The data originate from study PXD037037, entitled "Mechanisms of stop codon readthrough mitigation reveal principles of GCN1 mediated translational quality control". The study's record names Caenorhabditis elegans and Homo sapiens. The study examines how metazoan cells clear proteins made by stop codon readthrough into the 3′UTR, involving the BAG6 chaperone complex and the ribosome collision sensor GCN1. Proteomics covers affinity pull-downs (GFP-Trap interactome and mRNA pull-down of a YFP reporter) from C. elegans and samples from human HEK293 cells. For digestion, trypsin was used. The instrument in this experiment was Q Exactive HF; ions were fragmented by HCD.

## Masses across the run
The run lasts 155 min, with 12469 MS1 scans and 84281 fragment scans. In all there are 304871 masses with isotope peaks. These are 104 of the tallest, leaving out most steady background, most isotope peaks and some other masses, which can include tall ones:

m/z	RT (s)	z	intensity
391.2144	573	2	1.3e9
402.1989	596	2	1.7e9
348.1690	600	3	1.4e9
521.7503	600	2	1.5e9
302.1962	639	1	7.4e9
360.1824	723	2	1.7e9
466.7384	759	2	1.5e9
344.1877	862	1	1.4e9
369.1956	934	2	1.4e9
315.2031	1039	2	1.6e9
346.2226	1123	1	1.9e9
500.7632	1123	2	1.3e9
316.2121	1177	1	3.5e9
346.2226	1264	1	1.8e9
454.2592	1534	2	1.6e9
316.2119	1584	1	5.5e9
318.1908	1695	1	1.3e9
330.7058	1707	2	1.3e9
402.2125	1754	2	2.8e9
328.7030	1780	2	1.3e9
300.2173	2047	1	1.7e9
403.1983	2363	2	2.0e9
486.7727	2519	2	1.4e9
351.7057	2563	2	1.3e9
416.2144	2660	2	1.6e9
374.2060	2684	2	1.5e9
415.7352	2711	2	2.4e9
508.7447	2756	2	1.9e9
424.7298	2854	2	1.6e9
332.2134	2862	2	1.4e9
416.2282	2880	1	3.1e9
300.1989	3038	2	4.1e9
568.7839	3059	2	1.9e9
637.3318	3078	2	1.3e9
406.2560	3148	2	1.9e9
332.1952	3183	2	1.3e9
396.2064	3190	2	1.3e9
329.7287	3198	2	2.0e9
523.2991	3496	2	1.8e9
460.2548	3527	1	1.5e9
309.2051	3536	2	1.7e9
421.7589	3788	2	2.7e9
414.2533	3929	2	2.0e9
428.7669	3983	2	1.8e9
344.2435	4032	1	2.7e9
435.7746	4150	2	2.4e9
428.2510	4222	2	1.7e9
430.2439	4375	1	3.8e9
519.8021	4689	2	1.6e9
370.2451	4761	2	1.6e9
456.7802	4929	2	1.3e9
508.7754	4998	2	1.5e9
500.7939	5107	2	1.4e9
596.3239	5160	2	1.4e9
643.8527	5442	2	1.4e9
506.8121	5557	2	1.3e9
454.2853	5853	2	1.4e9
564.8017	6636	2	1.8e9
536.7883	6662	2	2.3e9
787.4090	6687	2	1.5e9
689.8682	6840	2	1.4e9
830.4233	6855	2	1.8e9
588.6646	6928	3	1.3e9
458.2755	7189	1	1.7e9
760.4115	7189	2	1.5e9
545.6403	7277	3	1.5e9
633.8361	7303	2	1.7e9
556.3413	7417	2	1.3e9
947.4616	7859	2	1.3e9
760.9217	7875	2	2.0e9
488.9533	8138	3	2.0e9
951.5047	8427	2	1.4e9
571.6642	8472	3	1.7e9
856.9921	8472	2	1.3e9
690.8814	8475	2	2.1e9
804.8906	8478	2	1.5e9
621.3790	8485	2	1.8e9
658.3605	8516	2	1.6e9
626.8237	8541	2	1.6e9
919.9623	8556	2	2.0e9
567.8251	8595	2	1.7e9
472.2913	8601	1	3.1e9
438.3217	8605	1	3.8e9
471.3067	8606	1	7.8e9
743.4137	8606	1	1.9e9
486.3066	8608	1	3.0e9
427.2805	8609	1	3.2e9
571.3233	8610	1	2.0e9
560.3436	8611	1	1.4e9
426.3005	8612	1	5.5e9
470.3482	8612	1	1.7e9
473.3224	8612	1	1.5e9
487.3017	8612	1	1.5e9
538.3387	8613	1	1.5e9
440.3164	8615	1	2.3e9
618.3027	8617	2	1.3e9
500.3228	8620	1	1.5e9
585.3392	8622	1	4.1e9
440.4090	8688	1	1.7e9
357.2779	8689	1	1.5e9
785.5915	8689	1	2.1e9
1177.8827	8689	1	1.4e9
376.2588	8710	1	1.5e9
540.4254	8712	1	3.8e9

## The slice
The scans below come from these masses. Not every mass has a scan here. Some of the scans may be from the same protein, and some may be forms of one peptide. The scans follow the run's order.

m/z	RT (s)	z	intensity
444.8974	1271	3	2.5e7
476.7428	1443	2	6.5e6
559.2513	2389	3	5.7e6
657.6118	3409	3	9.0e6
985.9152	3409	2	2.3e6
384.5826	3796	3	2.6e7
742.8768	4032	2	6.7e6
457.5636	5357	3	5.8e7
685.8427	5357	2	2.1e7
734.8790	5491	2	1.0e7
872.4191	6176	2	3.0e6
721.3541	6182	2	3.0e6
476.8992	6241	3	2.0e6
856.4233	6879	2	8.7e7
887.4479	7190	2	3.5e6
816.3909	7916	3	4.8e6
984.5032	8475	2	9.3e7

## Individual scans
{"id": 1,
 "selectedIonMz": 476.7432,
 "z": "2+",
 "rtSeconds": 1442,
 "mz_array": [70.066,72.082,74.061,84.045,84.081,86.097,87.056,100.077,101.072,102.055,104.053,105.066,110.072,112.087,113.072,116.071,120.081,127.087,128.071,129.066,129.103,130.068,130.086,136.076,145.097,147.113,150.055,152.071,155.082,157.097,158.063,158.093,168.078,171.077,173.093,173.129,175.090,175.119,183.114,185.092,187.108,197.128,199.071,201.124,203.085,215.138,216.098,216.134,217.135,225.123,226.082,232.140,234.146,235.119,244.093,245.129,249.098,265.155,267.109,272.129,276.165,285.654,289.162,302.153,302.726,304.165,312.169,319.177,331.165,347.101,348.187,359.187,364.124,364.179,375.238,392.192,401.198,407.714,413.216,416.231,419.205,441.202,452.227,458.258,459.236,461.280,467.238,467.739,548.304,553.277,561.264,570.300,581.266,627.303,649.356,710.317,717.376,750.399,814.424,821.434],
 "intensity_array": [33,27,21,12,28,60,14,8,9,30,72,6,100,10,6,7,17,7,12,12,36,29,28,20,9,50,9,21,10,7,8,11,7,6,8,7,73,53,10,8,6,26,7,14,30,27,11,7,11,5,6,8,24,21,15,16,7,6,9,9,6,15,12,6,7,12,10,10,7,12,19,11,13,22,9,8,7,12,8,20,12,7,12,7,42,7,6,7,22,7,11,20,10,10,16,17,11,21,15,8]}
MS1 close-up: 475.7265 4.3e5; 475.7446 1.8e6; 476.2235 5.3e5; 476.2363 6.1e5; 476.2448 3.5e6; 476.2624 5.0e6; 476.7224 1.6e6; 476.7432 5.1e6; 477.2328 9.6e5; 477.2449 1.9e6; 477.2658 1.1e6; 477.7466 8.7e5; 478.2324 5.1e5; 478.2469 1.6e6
What it could be:
1. MATTSLNSK, 99%
Protein: T-complex protein 1 subunit delta (cct-4, P47208)
Fragment ions: 175.090 (a2); 104.053 (immonium M); 86.097 (immonium L/I); 147.113 (y1); 129.103 (y1-18); 203.085 (b2); 130.086 (y1-17); 84.081 (immonium K-17); 234.146 (y2); 548.304 (y5); 750.399 (y7); 74.061 (immonium T); 348.187 (y3); 649.356 (y6); 87.056 (immonium N); 821.434 (y8); 461.280 (y4); 216.134 (y2-18); 467.739 (p-18^2); 331.165 (y3-17)

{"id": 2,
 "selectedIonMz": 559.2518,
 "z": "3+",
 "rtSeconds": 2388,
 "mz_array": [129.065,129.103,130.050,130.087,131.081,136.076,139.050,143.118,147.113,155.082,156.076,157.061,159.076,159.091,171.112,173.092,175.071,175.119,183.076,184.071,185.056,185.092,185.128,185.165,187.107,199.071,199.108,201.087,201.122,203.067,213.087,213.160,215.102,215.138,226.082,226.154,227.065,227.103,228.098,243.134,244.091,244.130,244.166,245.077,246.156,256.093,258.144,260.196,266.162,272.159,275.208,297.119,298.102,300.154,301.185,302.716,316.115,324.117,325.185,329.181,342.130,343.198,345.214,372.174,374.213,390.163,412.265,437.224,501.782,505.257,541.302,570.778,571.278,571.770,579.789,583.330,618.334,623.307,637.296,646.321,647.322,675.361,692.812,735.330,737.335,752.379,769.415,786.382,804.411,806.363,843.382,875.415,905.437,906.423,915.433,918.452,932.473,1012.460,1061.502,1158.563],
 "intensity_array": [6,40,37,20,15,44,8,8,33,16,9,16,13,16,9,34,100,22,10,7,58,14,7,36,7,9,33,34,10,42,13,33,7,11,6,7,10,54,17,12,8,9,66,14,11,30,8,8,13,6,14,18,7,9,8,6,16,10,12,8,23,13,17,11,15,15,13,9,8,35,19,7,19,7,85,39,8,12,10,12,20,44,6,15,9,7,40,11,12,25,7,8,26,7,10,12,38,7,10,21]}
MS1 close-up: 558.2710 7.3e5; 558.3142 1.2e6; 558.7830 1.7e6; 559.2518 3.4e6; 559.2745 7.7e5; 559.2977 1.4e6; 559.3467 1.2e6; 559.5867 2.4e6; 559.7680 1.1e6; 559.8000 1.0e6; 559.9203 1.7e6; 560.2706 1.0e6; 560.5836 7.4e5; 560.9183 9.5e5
What it could be:
1. DSAEDPEYWGNHKK, 99%
Protein: Probable NADH dehydrogenase [ubiquinone] 1 beta subcomplex subunit 2, mitochondrial (ndub-2, Q20412)
Fragment ions: 175.071 (a2); 579.789 (y9^2); 185.056 (b2-18); 136.076 (immonium Y); 203.067 (b2); 129.103 (y1-18); 769.415 (y6); 583.330 (y5); 932.473 (y7); 147.113 (y1); 256.093 (b3-18); 342.130 (internal-EDP); 1158.563 (y9); 130.087 (y1-17); 571.278 (y9-17^2); 316.115 (internal-AED); 159.091 (immonium W); 390.163 (internal-PEY); 275.208 (y2); 412.265 (y3); 637.296 (y10^2); 915.433 (y7-17); 1061.502 (y8); 324.117 (internal-EDP-18); 737.335 (y12^2); 437.224 (internal-GNHK); 570.778 (y9-18^2); 752.379 (y6-17); 298.102 (internal-AED-18); 692.812 (y11-18^2)

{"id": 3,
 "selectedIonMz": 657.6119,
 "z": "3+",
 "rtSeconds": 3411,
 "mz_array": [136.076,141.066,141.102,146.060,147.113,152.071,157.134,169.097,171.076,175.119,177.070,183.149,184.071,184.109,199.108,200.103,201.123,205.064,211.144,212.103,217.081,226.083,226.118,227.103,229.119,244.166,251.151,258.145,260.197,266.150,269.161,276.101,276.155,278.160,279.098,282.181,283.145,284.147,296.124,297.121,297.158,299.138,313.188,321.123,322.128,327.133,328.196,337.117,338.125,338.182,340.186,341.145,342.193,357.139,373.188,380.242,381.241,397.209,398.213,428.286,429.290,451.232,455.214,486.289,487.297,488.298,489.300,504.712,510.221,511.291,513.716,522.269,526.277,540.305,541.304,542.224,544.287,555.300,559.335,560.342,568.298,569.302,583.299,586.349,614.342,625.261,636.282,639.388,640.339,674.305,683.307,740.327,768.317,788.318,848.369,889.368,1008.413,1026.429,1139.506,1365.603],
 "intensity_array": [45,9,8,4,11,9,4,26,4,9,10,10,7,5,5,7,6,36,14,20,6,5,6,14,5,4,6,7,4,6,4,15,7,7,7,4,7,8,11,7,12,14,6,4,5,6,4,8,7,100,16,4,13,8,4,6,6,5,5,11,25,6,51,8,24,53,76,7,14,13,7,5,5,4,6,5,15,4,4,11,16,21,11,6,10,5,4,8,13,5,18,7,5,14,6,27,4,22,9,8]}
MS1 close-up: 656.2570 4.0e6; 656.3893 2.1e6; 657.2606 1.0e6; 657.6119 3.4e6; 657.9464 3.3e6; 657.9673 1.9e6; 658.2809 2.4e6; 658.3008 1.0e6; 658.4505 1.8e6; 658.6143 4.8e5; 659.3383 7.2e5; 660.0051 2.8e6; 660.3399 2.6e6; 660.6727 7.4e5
What it could be:
1. M(+15.99)GASENPELHTYDGDYR, 99%
Protein: Probable NADH dehydrogenase [ubiquinone] 1 beta subcomplex subunit 2, mitochondrial (ndub-2, Q20412)
Fragment ions: 338.182 (y2); 136.076 (immonium Y); 205.064 (b2); 889.368 (y7); 1026.429 (y8); 212.103 (b3-64); 683.307 (y11^2); 340.186 (internal-PEL); 276.101 (b3); 788.318 (y6); 177.070 (a2); 175.119 (y1); 141.066 (b2-64); 1139.506 (y9); 1365.603 (y11); 504.712 (y8-18^2); 740.327 (y12^2); 513.716 (y8^2); 848.369 (y14^2); 625.261 (y5); 674.305 (y11-18^2); 768.317 (b8-64); 542.224 (b6-64); 341.145 (internal-ENP); 1008.413 (y8-18); 636.282 (p-64^3)

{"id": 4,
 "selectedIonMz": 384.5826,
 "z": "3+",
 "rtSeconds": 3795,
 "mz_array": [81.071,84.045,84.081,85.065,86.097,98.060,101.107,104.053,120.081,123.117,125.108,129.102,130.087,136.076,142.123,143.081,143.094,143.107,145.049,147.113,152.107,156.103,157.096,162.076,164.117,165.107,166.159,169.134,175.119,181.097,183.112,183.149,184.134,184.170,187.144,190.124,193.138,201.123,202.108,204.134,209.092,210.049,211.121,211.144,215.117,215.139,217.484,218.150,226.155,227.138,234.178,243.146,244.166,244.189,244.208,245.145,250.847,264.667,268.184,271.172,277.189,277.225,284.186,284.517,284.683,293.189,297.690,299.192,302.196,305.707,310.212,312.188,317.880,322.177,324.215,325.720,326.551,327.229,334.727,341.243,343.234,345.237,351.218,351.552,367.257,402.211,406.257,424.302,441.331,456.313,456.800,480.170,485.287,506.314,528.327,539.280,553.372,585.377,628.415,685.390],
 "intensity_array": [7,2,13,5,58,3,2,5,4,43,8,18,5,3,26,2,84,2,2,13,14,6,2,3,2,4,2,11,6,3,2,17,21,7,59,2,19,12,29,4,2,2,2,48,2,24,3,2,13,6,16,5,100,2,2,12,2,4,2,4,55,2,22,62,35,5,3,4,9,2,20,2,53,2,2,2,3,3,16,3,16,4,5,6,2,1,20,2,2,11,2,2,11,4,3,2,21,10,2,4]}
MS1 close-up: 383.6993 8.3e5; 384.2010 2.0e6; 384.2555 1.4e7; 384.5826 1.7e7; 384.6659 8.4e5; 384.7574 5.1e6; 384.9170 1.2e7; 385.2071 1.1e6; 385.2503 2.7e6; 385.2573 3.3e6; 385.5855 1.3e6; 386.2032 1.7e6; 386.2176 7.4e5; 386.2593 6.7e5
What it could be: no confident match

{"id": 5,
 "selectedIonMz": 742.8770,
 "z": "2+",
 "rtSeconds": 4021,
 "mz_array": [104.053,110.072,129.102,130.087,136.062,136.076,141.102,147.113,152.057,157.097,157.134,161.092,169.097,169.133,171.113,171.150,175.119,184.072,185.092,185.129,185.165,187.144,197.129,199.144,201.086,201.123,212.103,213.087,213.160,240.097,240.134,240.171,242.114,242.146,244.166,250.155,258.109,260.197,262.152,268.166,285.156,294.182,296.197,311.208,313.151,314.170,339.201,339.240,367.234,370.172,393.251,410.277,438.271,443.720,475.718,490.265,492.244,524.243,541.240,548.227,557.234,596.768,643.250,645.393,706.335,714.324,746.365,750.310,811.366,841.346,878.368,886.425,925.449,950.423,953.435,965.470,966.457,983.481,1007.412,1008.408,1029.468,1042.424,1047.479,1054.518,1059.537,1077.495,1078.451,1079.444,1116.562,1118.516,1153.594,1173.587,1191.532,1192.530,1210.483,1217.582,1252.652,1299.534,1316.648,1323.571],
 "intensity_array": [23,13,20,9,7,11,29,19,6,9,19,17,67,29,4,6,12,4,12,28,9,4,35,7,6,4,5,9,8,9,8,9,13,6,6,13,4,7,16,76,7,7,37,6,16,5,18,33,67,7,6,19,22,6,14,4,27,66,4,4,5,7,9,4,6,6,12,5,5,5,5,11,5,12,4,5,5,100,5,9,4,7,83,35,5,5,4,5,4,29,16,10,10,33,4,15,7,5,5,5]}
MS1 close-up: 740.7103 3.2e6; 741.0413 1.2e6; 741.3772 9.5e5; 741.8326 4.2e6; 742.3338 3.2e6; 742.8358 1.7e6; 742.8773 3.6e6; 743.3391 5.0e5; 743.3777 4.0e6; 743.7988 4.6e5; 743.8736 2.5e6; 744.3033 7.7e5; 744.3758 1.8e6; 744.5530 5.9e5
What it could be:
1. APVVAPPM(+15.99)SEVESR, 99%
Protein: Large ribosomal subunit protein mL46 (mrpl-46, C0VXV6)
Fragment ions: 983.481 (y9-64); 1047.479 (y9); 268.166 (b3); 169.097 (b2); 367.234 (b4); 524.243 (y9^2); 296.197 (internal-PVV); 1054.518 (y10-64); 339.240 (a4); 1118.516 (y10); 141.102 (a2); 492.244 (y9-64^2); 104.053 (immonium M); 438.271 (b5); 410.277 (a5); 262.152 (y2); 1153.594 (y11-64); 1217.582 (y11); 475.718 (y8^2); 250.155 (b3-18); 950.423 (y8); 175.119 (y1); 886.425 (y8-64); 240.171 (a3); 1252.652 (y12-64); 443.720 (y8-64^2); 706.335 (y6); 1316.648 (y12); 490.265 (y4); 1029.468 (y9-18)

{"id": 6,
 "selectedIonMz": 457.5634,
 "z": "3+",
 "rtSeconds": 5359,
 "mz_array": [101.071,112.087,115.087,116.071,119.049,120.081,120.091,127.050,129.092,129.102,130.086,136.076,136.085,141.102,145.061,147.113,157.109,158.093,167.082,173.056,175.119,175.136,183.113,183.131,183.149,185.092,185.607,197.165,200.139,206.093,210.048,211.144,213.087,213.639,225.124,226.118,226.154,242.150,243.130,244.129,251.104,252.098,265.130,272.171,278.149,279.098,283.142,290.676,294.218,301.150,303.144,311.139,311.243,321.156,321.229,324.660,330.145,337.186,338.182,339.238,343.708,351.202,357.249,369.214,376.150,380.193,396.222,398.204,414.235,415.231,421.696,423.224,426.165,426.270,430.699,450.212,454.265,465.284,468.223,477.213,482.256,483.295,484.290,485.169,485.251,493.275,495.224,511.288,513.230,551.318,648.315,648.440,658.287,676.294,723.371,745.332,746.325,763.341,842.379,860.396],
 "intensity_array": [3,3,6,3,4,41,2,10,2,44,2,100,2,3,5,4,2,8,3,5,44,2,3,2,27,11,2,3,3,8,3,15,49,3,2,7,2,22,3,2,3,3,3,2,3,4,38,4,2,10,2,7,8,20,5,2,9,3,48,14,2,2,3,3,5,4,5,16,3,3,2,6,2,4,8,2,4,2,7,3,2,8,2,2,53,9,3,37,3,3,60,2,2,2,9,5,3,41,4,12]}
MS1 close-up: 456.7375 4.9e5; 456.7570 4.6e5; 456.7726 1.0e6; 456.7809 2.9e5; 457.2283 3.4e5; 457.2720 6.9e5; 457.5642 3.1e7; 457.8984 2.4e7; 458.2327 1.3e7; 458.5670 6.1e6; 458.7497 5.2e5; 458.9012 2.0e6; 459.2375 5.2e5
What it could be:
1. GDKPIPDYFYR, 99%
Protein: Probable NADH dehydrogenase [ubiquinone] 1 beta subcomplex subunit 2, mitochondrial (ndub-2, Q20412)
Fragment ions: 136.076 (immonium Y); 648.315 (y4); 485.251 (y3); 213.087 (internal-PD); 338.182 (y2); 175.119 (y1); 120.081 (immonium F); 763.341 (y5); 283.142 (b3-18); 511.288 (b5); 183.149 (internal-PI-28); 321.156 (y2-17); 398.204 (b4); 211.144 (internal-PI); 339.238 (internal-KPI); 860.396 (y6); 185.092 (internal-PD-28); 301.150 (b3); 493.275 (b5-18); 723.371 (b7); 158.093 (y1-17); 483.295 (a5); 430.699 (y6^2); 311.139 (internal-YF); 468.223 (y3-17); 423.224 (internal-PIPD); 173.056 (b2); 145.061 (a2); 745.332 (y5-18); 376.150 (internal-PDY); 842.379 (y6-18); 279.098 (internal-DY); 380.193 (b4-18); 454.265 (internal-DKPI); 112.087 (immonium R-17); 251.104 (internal-DY-28); 243.130 (y3^2); 226.154 (internal-KP); 426.165 (internal-DYF); 421.696 (y6-18^2); 157.109 (y1-18); 324.660 (y4^2); 244.129 (internal-DK)

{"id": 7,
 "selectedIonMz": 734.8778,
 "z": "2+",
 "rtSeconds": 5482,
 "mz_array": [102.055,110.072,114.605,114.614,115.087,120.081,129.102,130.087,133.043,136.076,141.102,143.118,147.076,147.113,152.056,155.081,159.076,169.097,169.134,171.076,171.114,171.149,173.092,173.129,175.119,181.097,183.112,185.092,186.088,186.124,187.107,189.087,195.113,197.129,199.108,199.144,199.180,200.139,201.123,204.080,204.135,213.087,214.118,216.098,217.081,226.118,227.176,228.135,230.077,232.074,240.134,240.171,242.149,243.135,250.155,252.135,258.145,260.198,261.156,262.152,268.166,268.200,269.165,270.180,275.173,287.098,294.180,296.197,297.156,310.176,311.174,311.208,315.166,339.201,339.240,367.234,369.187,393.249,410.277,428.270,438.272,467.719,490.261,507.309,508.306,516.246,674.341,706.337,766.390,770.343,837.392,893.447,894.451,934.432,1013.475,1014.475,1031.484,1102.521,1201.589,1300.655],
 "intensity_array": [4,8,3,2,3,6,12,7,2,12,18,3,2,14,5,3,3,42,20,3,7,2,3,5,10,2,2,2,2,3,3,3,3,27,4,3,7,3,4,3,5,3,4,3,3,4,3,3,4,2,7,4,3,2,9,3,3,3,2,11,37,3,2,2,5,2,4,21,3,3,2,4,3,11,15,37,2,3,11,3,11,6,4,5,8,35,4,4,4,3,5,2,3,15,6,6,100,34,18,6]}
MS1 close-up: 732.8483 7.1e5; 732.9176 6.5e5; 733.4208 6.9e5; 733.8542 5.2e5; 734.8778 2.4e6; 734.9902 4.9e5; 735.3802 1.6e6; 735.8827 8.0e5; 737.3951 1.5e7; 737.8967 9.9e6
Relative to scan 5, this peptide measures about 16.00 Da lighter. The peaks in common include that scan's b2, b3, b4, b5, y1, y2, y4 and y6. Moved by the same mass, divided by the ion's charge: scan 5's y8 to 934.432, y8^2 to 467.719, y9 to 1031.484, y9^2 to 516.246, y10 to 1102.521.
What it could be:
1. APVVAPPMSEVESR, 99%
Protein: Large ribosomal subunit protein mL46 (mrpl-46, C0VXV6)
Fragment ions: 1031.484 (y9); 169.097 (b2); 268.166 (b3); 367.234 (b4); 516.246 (y9^2); 1102.521 (y10); 197.129 (internal-PV); 296.197 (internal-PVV); 169.134 (internal-PV-28); 141.102 (a2); 1201.589 (y11); 339.240 (a4); 934.432 (y8); 262.152 (y2); 438.272 (b5); 410.277 (a5); 175.119 (y1); 250.155 (b3-18); 171.114 (internal-VA); 467.719 (y8^2); 1300.655 (y12); 1014.475 (y9-18 iso1); 1013.475 (y9-18); 102.055 (immonium E); 240.171 (a3); 490.261 (y4); 706.337 (y6); 143.118 (internal-VA-28); 195.113 (internal-PP); 189.087 (internal-SE-28); 199.144 (internal-VV); 217.081 (internal-SE); 171.149 (internal-VV-28); 270.180 (internal-VVA)

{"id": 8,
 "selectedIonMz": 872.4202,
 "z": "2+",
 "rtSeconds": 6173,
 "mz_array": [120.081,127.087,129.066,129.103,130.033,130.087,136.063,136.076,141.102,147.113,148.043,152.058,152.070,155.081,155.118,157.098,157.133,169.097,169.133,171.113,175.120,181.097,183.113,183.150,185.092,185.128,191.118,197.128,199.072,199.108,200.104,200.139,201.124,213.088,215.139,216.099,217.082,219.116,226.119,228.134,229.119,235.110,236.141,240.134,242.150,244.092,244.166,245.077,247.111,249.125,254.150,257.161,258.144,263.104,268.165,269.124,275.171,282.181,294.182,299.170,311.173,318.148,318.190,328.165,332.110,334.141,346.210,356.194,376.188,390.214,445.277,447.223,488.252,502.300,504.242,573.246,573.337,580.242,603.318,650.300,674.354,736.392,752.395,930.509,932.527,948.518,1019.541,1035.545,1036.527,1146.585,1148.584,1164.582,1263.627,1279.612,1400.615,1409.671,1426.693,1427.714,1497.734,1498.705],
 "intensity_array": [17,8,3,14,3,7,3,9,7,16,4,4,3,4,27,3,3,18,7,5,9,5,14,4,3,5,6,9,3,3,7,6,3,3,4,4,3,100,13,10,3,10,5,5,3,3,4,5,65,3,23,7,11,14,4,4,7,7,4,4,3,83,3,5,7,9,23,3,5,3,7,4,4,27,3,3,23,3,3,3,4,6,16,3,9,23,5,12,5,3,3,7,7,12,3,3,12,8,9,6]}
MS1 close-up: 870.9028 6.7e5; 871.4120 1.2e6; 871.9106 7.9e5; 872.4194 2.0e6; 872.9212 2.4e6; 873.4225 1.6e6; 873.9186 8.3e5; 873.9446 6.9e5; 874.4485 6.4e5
What it could be:
1. M(+15.99)VAFDESP(+15.99)VYAGVAQK, 65%
Protein: Iron-binding zinc finger CDGSH type domain-containing protein (cisd-3.2, Q9BKQ9), if the peptide is right
Fragment ions: 219.116 (a2); 318.148 (b3); 247.111 (b2); 502.300 (y5); 948.518 (y9); 254.150 (b3-64); 573.337 (y6); 346.210 (y3); 120.081 (immonium F); 147.113 (y1); 129.103 (y1-18); 183.113 (b2-64); 263.104 (internal-FD); 1279.612 (y12); 1035.545 (y10); 1426.693 (y13); 258.144 (y2-17); 228.134 (internal-AGV); 136.076 (immonium Y); 1497.734 (y14); 334.141 (internal-AFD); 275.171 (y2); 130.087 (y1-17); 445.277 (y4); 257.161 (y2-18); 200.104 (internal-AQ); 1164.582 (y11); 332.110 (internal-DES); 736.392 (y7); 245.077 (internal-DE); 376.188 (internal-P(+15.99)VY); 171.113 (internal-VA); 447.223 (internal-P(+15.99)VYA); 299.170 (internal-VAQ); 199.072 (internal-ES-18); 356.194 (internal-GVAQ); 603.318 (internal-P(+15.99)VYAGV); 157.098 (internal-GV); 1409.671 (y13-17); 1146.585 (y11-18); 504.242 (internal-P(+15.99)VYAG); 129.066 (internal-AG); 217.082 (internal-ES); 580.242 (b5)

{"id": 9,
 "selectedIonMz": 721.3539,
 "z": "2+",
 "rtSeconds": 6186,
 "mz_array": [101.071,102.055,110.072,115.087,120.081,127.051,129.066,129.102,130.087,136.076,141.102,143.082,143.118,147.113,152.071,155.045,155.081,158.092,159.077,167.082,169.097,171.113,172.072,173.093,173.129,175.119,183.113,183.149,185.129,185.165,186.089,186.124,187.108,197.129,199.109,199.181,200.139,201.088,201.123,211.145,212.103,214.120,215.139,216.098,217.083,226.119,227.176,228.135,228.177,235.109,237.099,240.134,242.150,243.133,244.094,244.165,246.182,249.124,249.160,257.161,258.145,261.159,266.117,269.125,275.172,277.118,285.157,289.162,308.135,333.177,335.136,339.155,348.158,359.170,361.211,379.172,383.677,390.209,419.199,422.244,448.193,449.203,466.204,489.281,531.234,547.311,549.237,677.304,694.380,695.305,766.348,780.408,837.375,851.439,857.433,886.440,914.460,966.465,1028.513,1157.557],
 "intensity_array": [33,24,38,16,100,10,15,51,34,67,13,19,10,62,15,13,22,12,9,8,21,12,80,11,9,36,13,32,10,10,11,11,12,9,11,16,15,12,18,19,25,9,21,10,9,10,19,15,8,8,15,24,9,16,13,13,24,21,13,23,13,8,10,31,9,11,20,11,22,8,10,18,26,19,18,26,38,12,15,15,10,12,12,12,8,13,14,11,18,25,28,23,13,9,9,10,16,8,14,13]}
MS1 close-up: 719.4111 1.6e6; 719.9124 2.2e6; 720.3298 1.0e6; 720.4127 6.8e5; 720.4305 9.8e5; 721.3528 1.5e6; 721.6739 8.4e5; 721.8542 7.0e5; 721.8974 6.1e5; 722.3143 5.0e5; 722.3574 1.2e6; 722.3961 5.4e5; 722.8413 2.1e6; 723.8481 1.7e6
What it could be:
1. GNIENGYFSVDVK, 99%
Protein: Mitochondrial Ribosomal Protein, Large (mrpl-39, Q4W5T0)
Fragment ions: 120.081 (immonium F); 172.072 (b2); 136.076 (immonium Y); 147.113 (y1); 129.102 (y1-18); 130.087 (y1-17); 246.182 (y2); 102.055 (immonium E); 257.161 (a3); 285.157 (b3); 694.380 (y6); 361.211 (y3); 914.460 (y8); 1028.513 (y9); 547.311 (y5); 155.045 (b2-17); 1157.557 (y10); 449.203 (internal-FSVD); 335.136 (internal-NGY); 857.433 (y7)

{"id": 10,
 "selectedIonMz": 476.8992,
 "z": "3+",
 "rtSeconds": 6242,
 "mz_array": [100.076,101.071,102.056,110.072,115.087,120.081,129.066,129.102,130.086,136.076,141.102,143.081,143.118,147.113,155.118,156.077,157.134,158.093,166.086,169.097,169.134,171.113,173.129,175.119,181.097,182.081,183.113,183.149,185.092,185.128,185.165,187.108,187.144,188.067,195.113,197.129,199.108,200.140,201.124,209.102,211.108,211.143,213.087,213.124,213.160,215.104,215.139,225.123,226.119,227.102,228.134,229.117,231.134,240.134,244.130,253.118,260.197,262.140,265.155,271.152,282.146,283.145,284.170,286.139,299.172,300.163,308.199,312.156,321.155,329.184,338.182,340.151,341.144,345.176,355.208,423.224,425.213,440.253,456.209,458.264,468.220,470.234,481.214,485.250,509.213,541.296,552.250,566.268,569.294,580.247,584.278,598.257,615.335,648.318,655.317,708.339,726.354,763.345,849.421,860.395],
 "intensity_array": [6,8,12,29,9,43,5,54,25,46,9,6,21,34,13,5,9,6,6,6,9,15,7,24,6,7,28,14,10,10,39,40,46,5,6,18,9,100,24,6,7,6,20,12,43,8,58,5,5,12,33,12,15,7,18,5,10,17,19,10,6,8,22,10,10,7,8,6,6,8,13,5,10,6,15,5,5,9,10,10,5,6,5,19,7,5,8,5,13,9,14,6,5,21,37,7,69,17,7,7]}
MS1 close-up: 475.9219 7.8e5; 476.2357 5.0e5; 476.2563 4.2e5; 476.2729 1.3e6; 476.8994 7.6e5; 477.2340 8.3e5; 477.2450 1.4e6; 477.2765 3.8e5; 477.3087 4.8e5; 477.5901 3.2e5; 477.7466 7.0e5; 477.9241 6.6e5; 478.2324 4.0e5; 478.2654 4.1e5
Compared with scan 6, this peptide measures about 58.01 Da heavier. The peaks in common include that scan's y1, y2, y3, y4, y5 and y6. Moved by the same mass: that scan's b4 to 456.209, b5 to 569.294.
What it could be:
1. GDK(+58.01)PIPDYFYR, 70%
Protein: Probable NADH dehydrogenase [ubiquinone] 1 beta subcomplex subunit 2, mitochondrial (ndub-2, Q20412), if the peptide is right
Fragment ions: 136.076 (immonium Y); 120.081 (immonium F); 175.119 (y1); 648.318 (y4); 485.250 (y3); 763.345 (y5); 338.182 (y2); 569.294 (b5); 341.144 (b3-18); 456.209 (b4); 860.395 (y6); 158.093 (y1-17); 321.155 (y2-17); 541.296 (a5); 468.220 (y3-17)

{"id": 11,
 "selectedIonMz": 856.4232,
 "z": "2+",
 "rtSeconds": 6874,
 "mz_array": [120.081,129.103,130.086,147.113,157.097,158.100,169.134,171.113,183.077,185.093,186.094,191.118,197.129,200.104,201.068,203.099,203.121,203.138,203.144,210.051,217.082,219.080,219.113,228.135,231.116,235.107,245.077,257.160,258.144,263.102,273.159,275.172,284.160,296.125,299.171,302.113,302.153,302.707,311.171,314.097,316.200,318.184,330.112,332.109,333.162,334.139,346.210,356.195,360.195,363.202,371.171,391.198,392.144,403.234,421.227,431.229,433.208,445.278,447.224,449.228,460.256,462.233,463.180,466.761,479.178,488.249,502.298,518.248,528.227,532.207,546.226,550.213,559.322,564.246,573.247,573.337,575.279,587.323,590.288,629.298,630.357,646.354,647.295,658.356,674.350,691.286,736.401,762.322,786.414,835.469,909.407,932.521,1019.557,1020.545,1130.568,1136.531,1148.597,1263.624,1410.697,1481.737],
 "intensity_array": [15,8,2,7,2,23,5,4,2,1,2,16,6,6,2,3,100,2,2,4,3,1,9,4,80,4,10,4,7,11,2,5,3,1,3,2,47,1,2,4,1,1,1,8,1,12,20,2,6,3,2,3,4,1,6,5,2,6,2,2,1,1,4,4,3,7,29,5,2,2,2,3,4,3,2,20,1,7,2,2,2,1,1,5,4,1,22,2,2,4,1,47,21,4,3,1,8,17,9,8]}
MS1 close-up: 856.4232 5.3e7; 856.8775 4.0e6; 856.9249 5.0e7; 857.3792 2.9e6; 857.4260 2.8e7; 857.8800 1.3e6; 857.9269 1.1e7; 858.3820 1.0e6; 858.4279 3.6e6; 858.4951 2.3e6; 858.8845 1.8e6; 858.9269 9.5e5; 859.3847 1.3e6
What it could be:
1. MVAFDESPVYAGVAQK, 99%
Protein: Iron-binding zinc finger CDGSH type domain-containing protein (cisd-3.2, Q9BKQ9)
Fragment ions: 203.121 (a2); 231.116 (b2); 302.153 (b3); 932.521 (y9); 502.298 (y5); 736.401 (y7); 1019.557 (y10); 573.337 (y6); 346.210 (y3); 1263.624 (y12); 191.118 (internal-AF-28); 120.081 (immonium F); 334.139 (internal-AFD); 263.102 (internal-FD); 245.077 (internal-DE); 219.113 (internal-AF); 1410.697 (y13); 332.109 (internal-DES); 1148.597 (y11); 129.103 (y1-18); 1481.737 (y14); 258.144 (y2-17); 488.249 (internal-PVYAG); 147.113 (y1); 587.323 (internal-PVYAGV); 421.227 (a4); 360.195 (internal-PVY); 200.104 (internal-AQ); 445.278 (y4); 197.129 (internal-PV); 275.172 (y2); 431.229 (internal-PVYA); 169.134 (internal-PV-28); 257.160 (y2-18); 392.144 (internal-FDE); 314.097 (internal-DES-18); 463.180 (internal-AFDE); 171.113 (internal-VA); 835.469 (y8); 235.107 (internal-YA); 466.761 (y9^2); 228.135 (internal-AGV); 299.171 (internal-VAQ); 479.178 (internal-FDES); 284.160 (internal-SPV); 217.082 (internal-ES); 564.246 (b5); 391.198 (internal-VYAG); 433.208 (internal-VAFD); 762.322 (b7-18); 447.224 (internal-SPVY); 130.086 (y1-17); 356.195 (internal-GVAQ); 449.228 (b4); 157.097 (internal-GV); 185.093 (internal-SP); 318.184 (internal-VAF)

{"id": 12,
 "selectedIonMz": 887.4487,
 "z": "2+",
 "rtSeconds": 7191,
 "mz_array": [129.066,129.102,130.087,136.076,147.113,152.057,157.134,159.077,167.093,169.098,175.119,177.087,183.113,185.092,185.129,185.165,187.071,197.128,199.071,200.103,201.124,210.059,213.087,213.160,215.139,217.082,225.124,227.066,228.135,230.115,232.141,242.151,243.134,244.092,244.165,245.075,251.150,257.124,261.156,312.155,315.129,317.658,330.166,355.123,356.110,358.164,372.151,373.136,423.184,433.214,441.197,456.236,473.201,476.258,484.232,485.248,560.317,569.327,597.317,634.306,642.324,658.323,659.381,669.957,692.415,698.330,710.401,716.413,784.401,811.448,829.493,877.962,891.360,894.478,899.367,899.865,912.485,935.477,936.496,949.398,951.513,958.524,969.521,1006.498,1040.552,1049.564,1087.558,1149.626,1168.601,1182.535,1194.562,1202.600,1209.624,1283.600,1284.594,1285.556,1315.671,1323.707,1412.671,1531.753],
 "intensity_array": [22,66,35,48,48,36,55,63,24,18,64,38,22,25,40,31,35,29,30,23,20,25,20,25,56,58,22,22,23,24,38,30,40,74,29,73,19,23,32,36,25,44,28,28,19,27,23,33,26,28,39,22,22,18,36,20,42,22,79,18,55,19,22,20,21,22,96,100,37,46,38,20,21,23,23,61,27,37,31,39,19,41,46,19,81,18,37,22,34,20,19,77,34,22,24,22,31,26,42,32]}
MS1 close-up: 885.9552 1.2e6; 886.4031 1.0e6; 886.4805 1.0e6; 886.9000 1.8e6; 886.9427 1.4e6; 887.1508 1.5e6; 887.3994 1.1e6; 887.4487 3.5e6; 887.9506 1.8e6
What it could be:
1. ELSELDEEIGVTNAVR, 99%
Protein: Large ribosomal subunit protein mL46 (mrpl-46, C0VXV6)
Fragment ions: 716.413 (y7); 1202.600 (y11); 175.119 (y1); 215.139 (a2); 560.317 (y5); 958.524 (y9); 243.134 (b2); 441.197 (b4-18); 829.493 (y8); 1087.558 (y10); 312.155 (b3-18); 1531.753 (y14); 1315.671 (y12); 330.166 (b3); 358.164 (internal-ELD); 225.124 (b2-18); 659.381 (y6)

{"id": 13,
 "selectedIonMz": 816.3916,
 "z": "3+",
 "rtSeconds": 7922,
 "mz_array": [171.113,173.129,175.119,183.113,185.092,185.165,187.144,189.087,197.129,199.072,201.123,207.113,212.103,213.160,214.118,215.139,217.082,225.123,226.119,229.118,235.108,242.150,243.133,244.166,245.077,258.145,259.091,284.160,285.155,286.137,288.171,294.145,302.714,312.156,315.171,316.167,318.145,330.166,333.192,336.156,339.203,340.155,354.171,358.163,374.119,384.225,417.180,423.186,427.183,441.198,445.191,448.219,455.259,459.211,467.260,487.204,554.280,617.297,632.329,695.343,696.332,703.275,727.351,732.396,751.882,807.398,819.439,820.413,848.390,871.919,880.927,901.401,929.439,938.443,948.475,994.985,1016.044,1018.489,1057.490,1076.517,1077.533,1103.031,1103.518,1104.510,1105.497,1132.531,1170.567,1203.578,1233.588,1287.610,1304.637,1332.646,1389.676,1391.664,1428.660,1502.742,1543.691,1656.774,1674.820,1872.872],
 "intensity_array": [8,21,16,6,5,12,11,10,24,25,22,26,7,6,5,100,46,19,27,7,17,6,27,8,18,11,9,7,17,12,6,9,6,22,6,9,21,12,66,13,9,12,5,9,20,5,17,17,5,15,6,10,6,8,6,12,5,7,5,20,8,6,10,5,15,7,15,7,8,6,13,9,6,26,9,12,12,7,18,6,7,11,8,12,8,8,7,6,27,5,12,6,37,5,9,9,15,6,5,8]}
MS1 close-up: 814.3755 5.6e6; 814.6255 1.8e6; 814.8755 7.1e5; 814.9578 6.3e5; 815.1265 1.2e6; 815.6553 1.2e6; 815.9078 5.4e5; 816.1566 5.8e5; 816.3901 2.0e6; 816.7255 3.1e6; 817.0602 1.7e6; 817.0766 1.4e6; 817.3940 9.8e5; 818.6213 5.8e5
Compared with scan 12, this peptide measures about 673.27 Da heavier. The peaks in common include that scan's b2 and b3. Moved by the same mass: scan 12's y1 to 848.390 (y6 here), y5 to 1233.588 (y10 here), y6 to 1332.646 (y11 here), y7 to 1389.676 (y12 here), y8 to 1502.742 (y13 here).
What it could be:
1. ELSELDEEIGVTNAVREDDWK, 99%
Protein: Large ribosomal subunit protein mL46 (mrpl-46, C0VXV6)
Fragment ions: 215.139 (a2); 333.192 (y2); 1389.676 (y12); 243.133 (b2); 1233.588 (y10); 938.443 (y16^2); 312.156 (b3-18); 374.119 (internal-DEE); 695.343 (y12^2); 225.123 (b2-18); 285.155 (internal-NAV); 441.198 (b4-18); 751.882 (y13^2); 880.927 (y15^2); 994.985 (y17^2); 487.204 (internal-ELDE); 330.166 (b3); 258.145 (internal-GVT); 1103.031 (y19^2); 448.219 (y3); 316.167 (y2-17); 1502.742 (y13); 358.163 (internal-ELD); 459.211 (b4); 1132.531 (y9); 848.390 (y6); 1018.489 (y8); 617.297 (y10^2); 807.398 (y14-18^2); 1332.646 (y11); 871.919 (y15-18^2); 445.191 (internal-SELD); 929.439 (y7-18); 554.280 (b5-18)

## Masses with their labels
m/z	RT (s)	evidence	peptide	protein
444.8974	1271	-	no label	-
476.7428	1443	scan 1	MATTSLNSK	cct-4
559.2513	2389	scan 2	DSAEDPEYWGNHKK	ndub-2
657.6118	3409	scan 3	M(+15.99)GASENPELHTYDGDYR	ndub-2
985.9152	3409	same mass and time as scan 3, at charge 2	M(+15.99)GASENPELHTYDGDYR	ndub-2
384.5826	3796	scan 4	no label	-
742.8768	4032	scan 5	APVVAPPM(+15.99)SEVESR	mrpl-46
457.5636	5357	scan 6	GDKPIPDYFYR	ndub-2
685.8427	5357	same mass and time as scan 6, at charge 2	GDKPIPDYFYR	ndub-2
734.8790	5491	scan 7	APVVAPPMSEVESR	mrpl-46
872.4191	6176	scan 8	M(+15.99)VAFDESP(+15.99)VYAGVAQK (uncertain)	cisd-3.2, if the peptide is right
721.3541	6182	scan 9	GNIENGYFSVDVK	mrpl-39
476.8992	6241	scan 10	GDK(+58.01)PIPDYFYR (uncertain)	ndub-2, if the peptide is right
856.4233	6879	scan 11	MVAFDESPVYAGVAQK	cisd-3.2
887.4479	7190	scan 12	ELSELDEEIGVTNAVR	mrpl-46
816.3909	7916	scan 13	ELSELDEEIGVTNAVREDDWK	mrpl-46
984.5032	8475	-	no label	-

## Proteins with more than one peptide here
- Scans 2, 3 and 6: 3 peptides of Probable NADH dehydrogenase [ubiquinone] 1 beta subcomplex subunit 2, mitochondrial (ndub-2, Q20412). These scans cover residues 51-67, 73-83 and 141-154 of its 160 residues. Scan 10 may belong here too.
- Scans 5, 7, 12 and 13: 3 peptides of Large ribosomal subunit protein mL46 (mrpl-46, C0VXV6). These scans cover residues 30-43 and 84-104 of its 265 residues.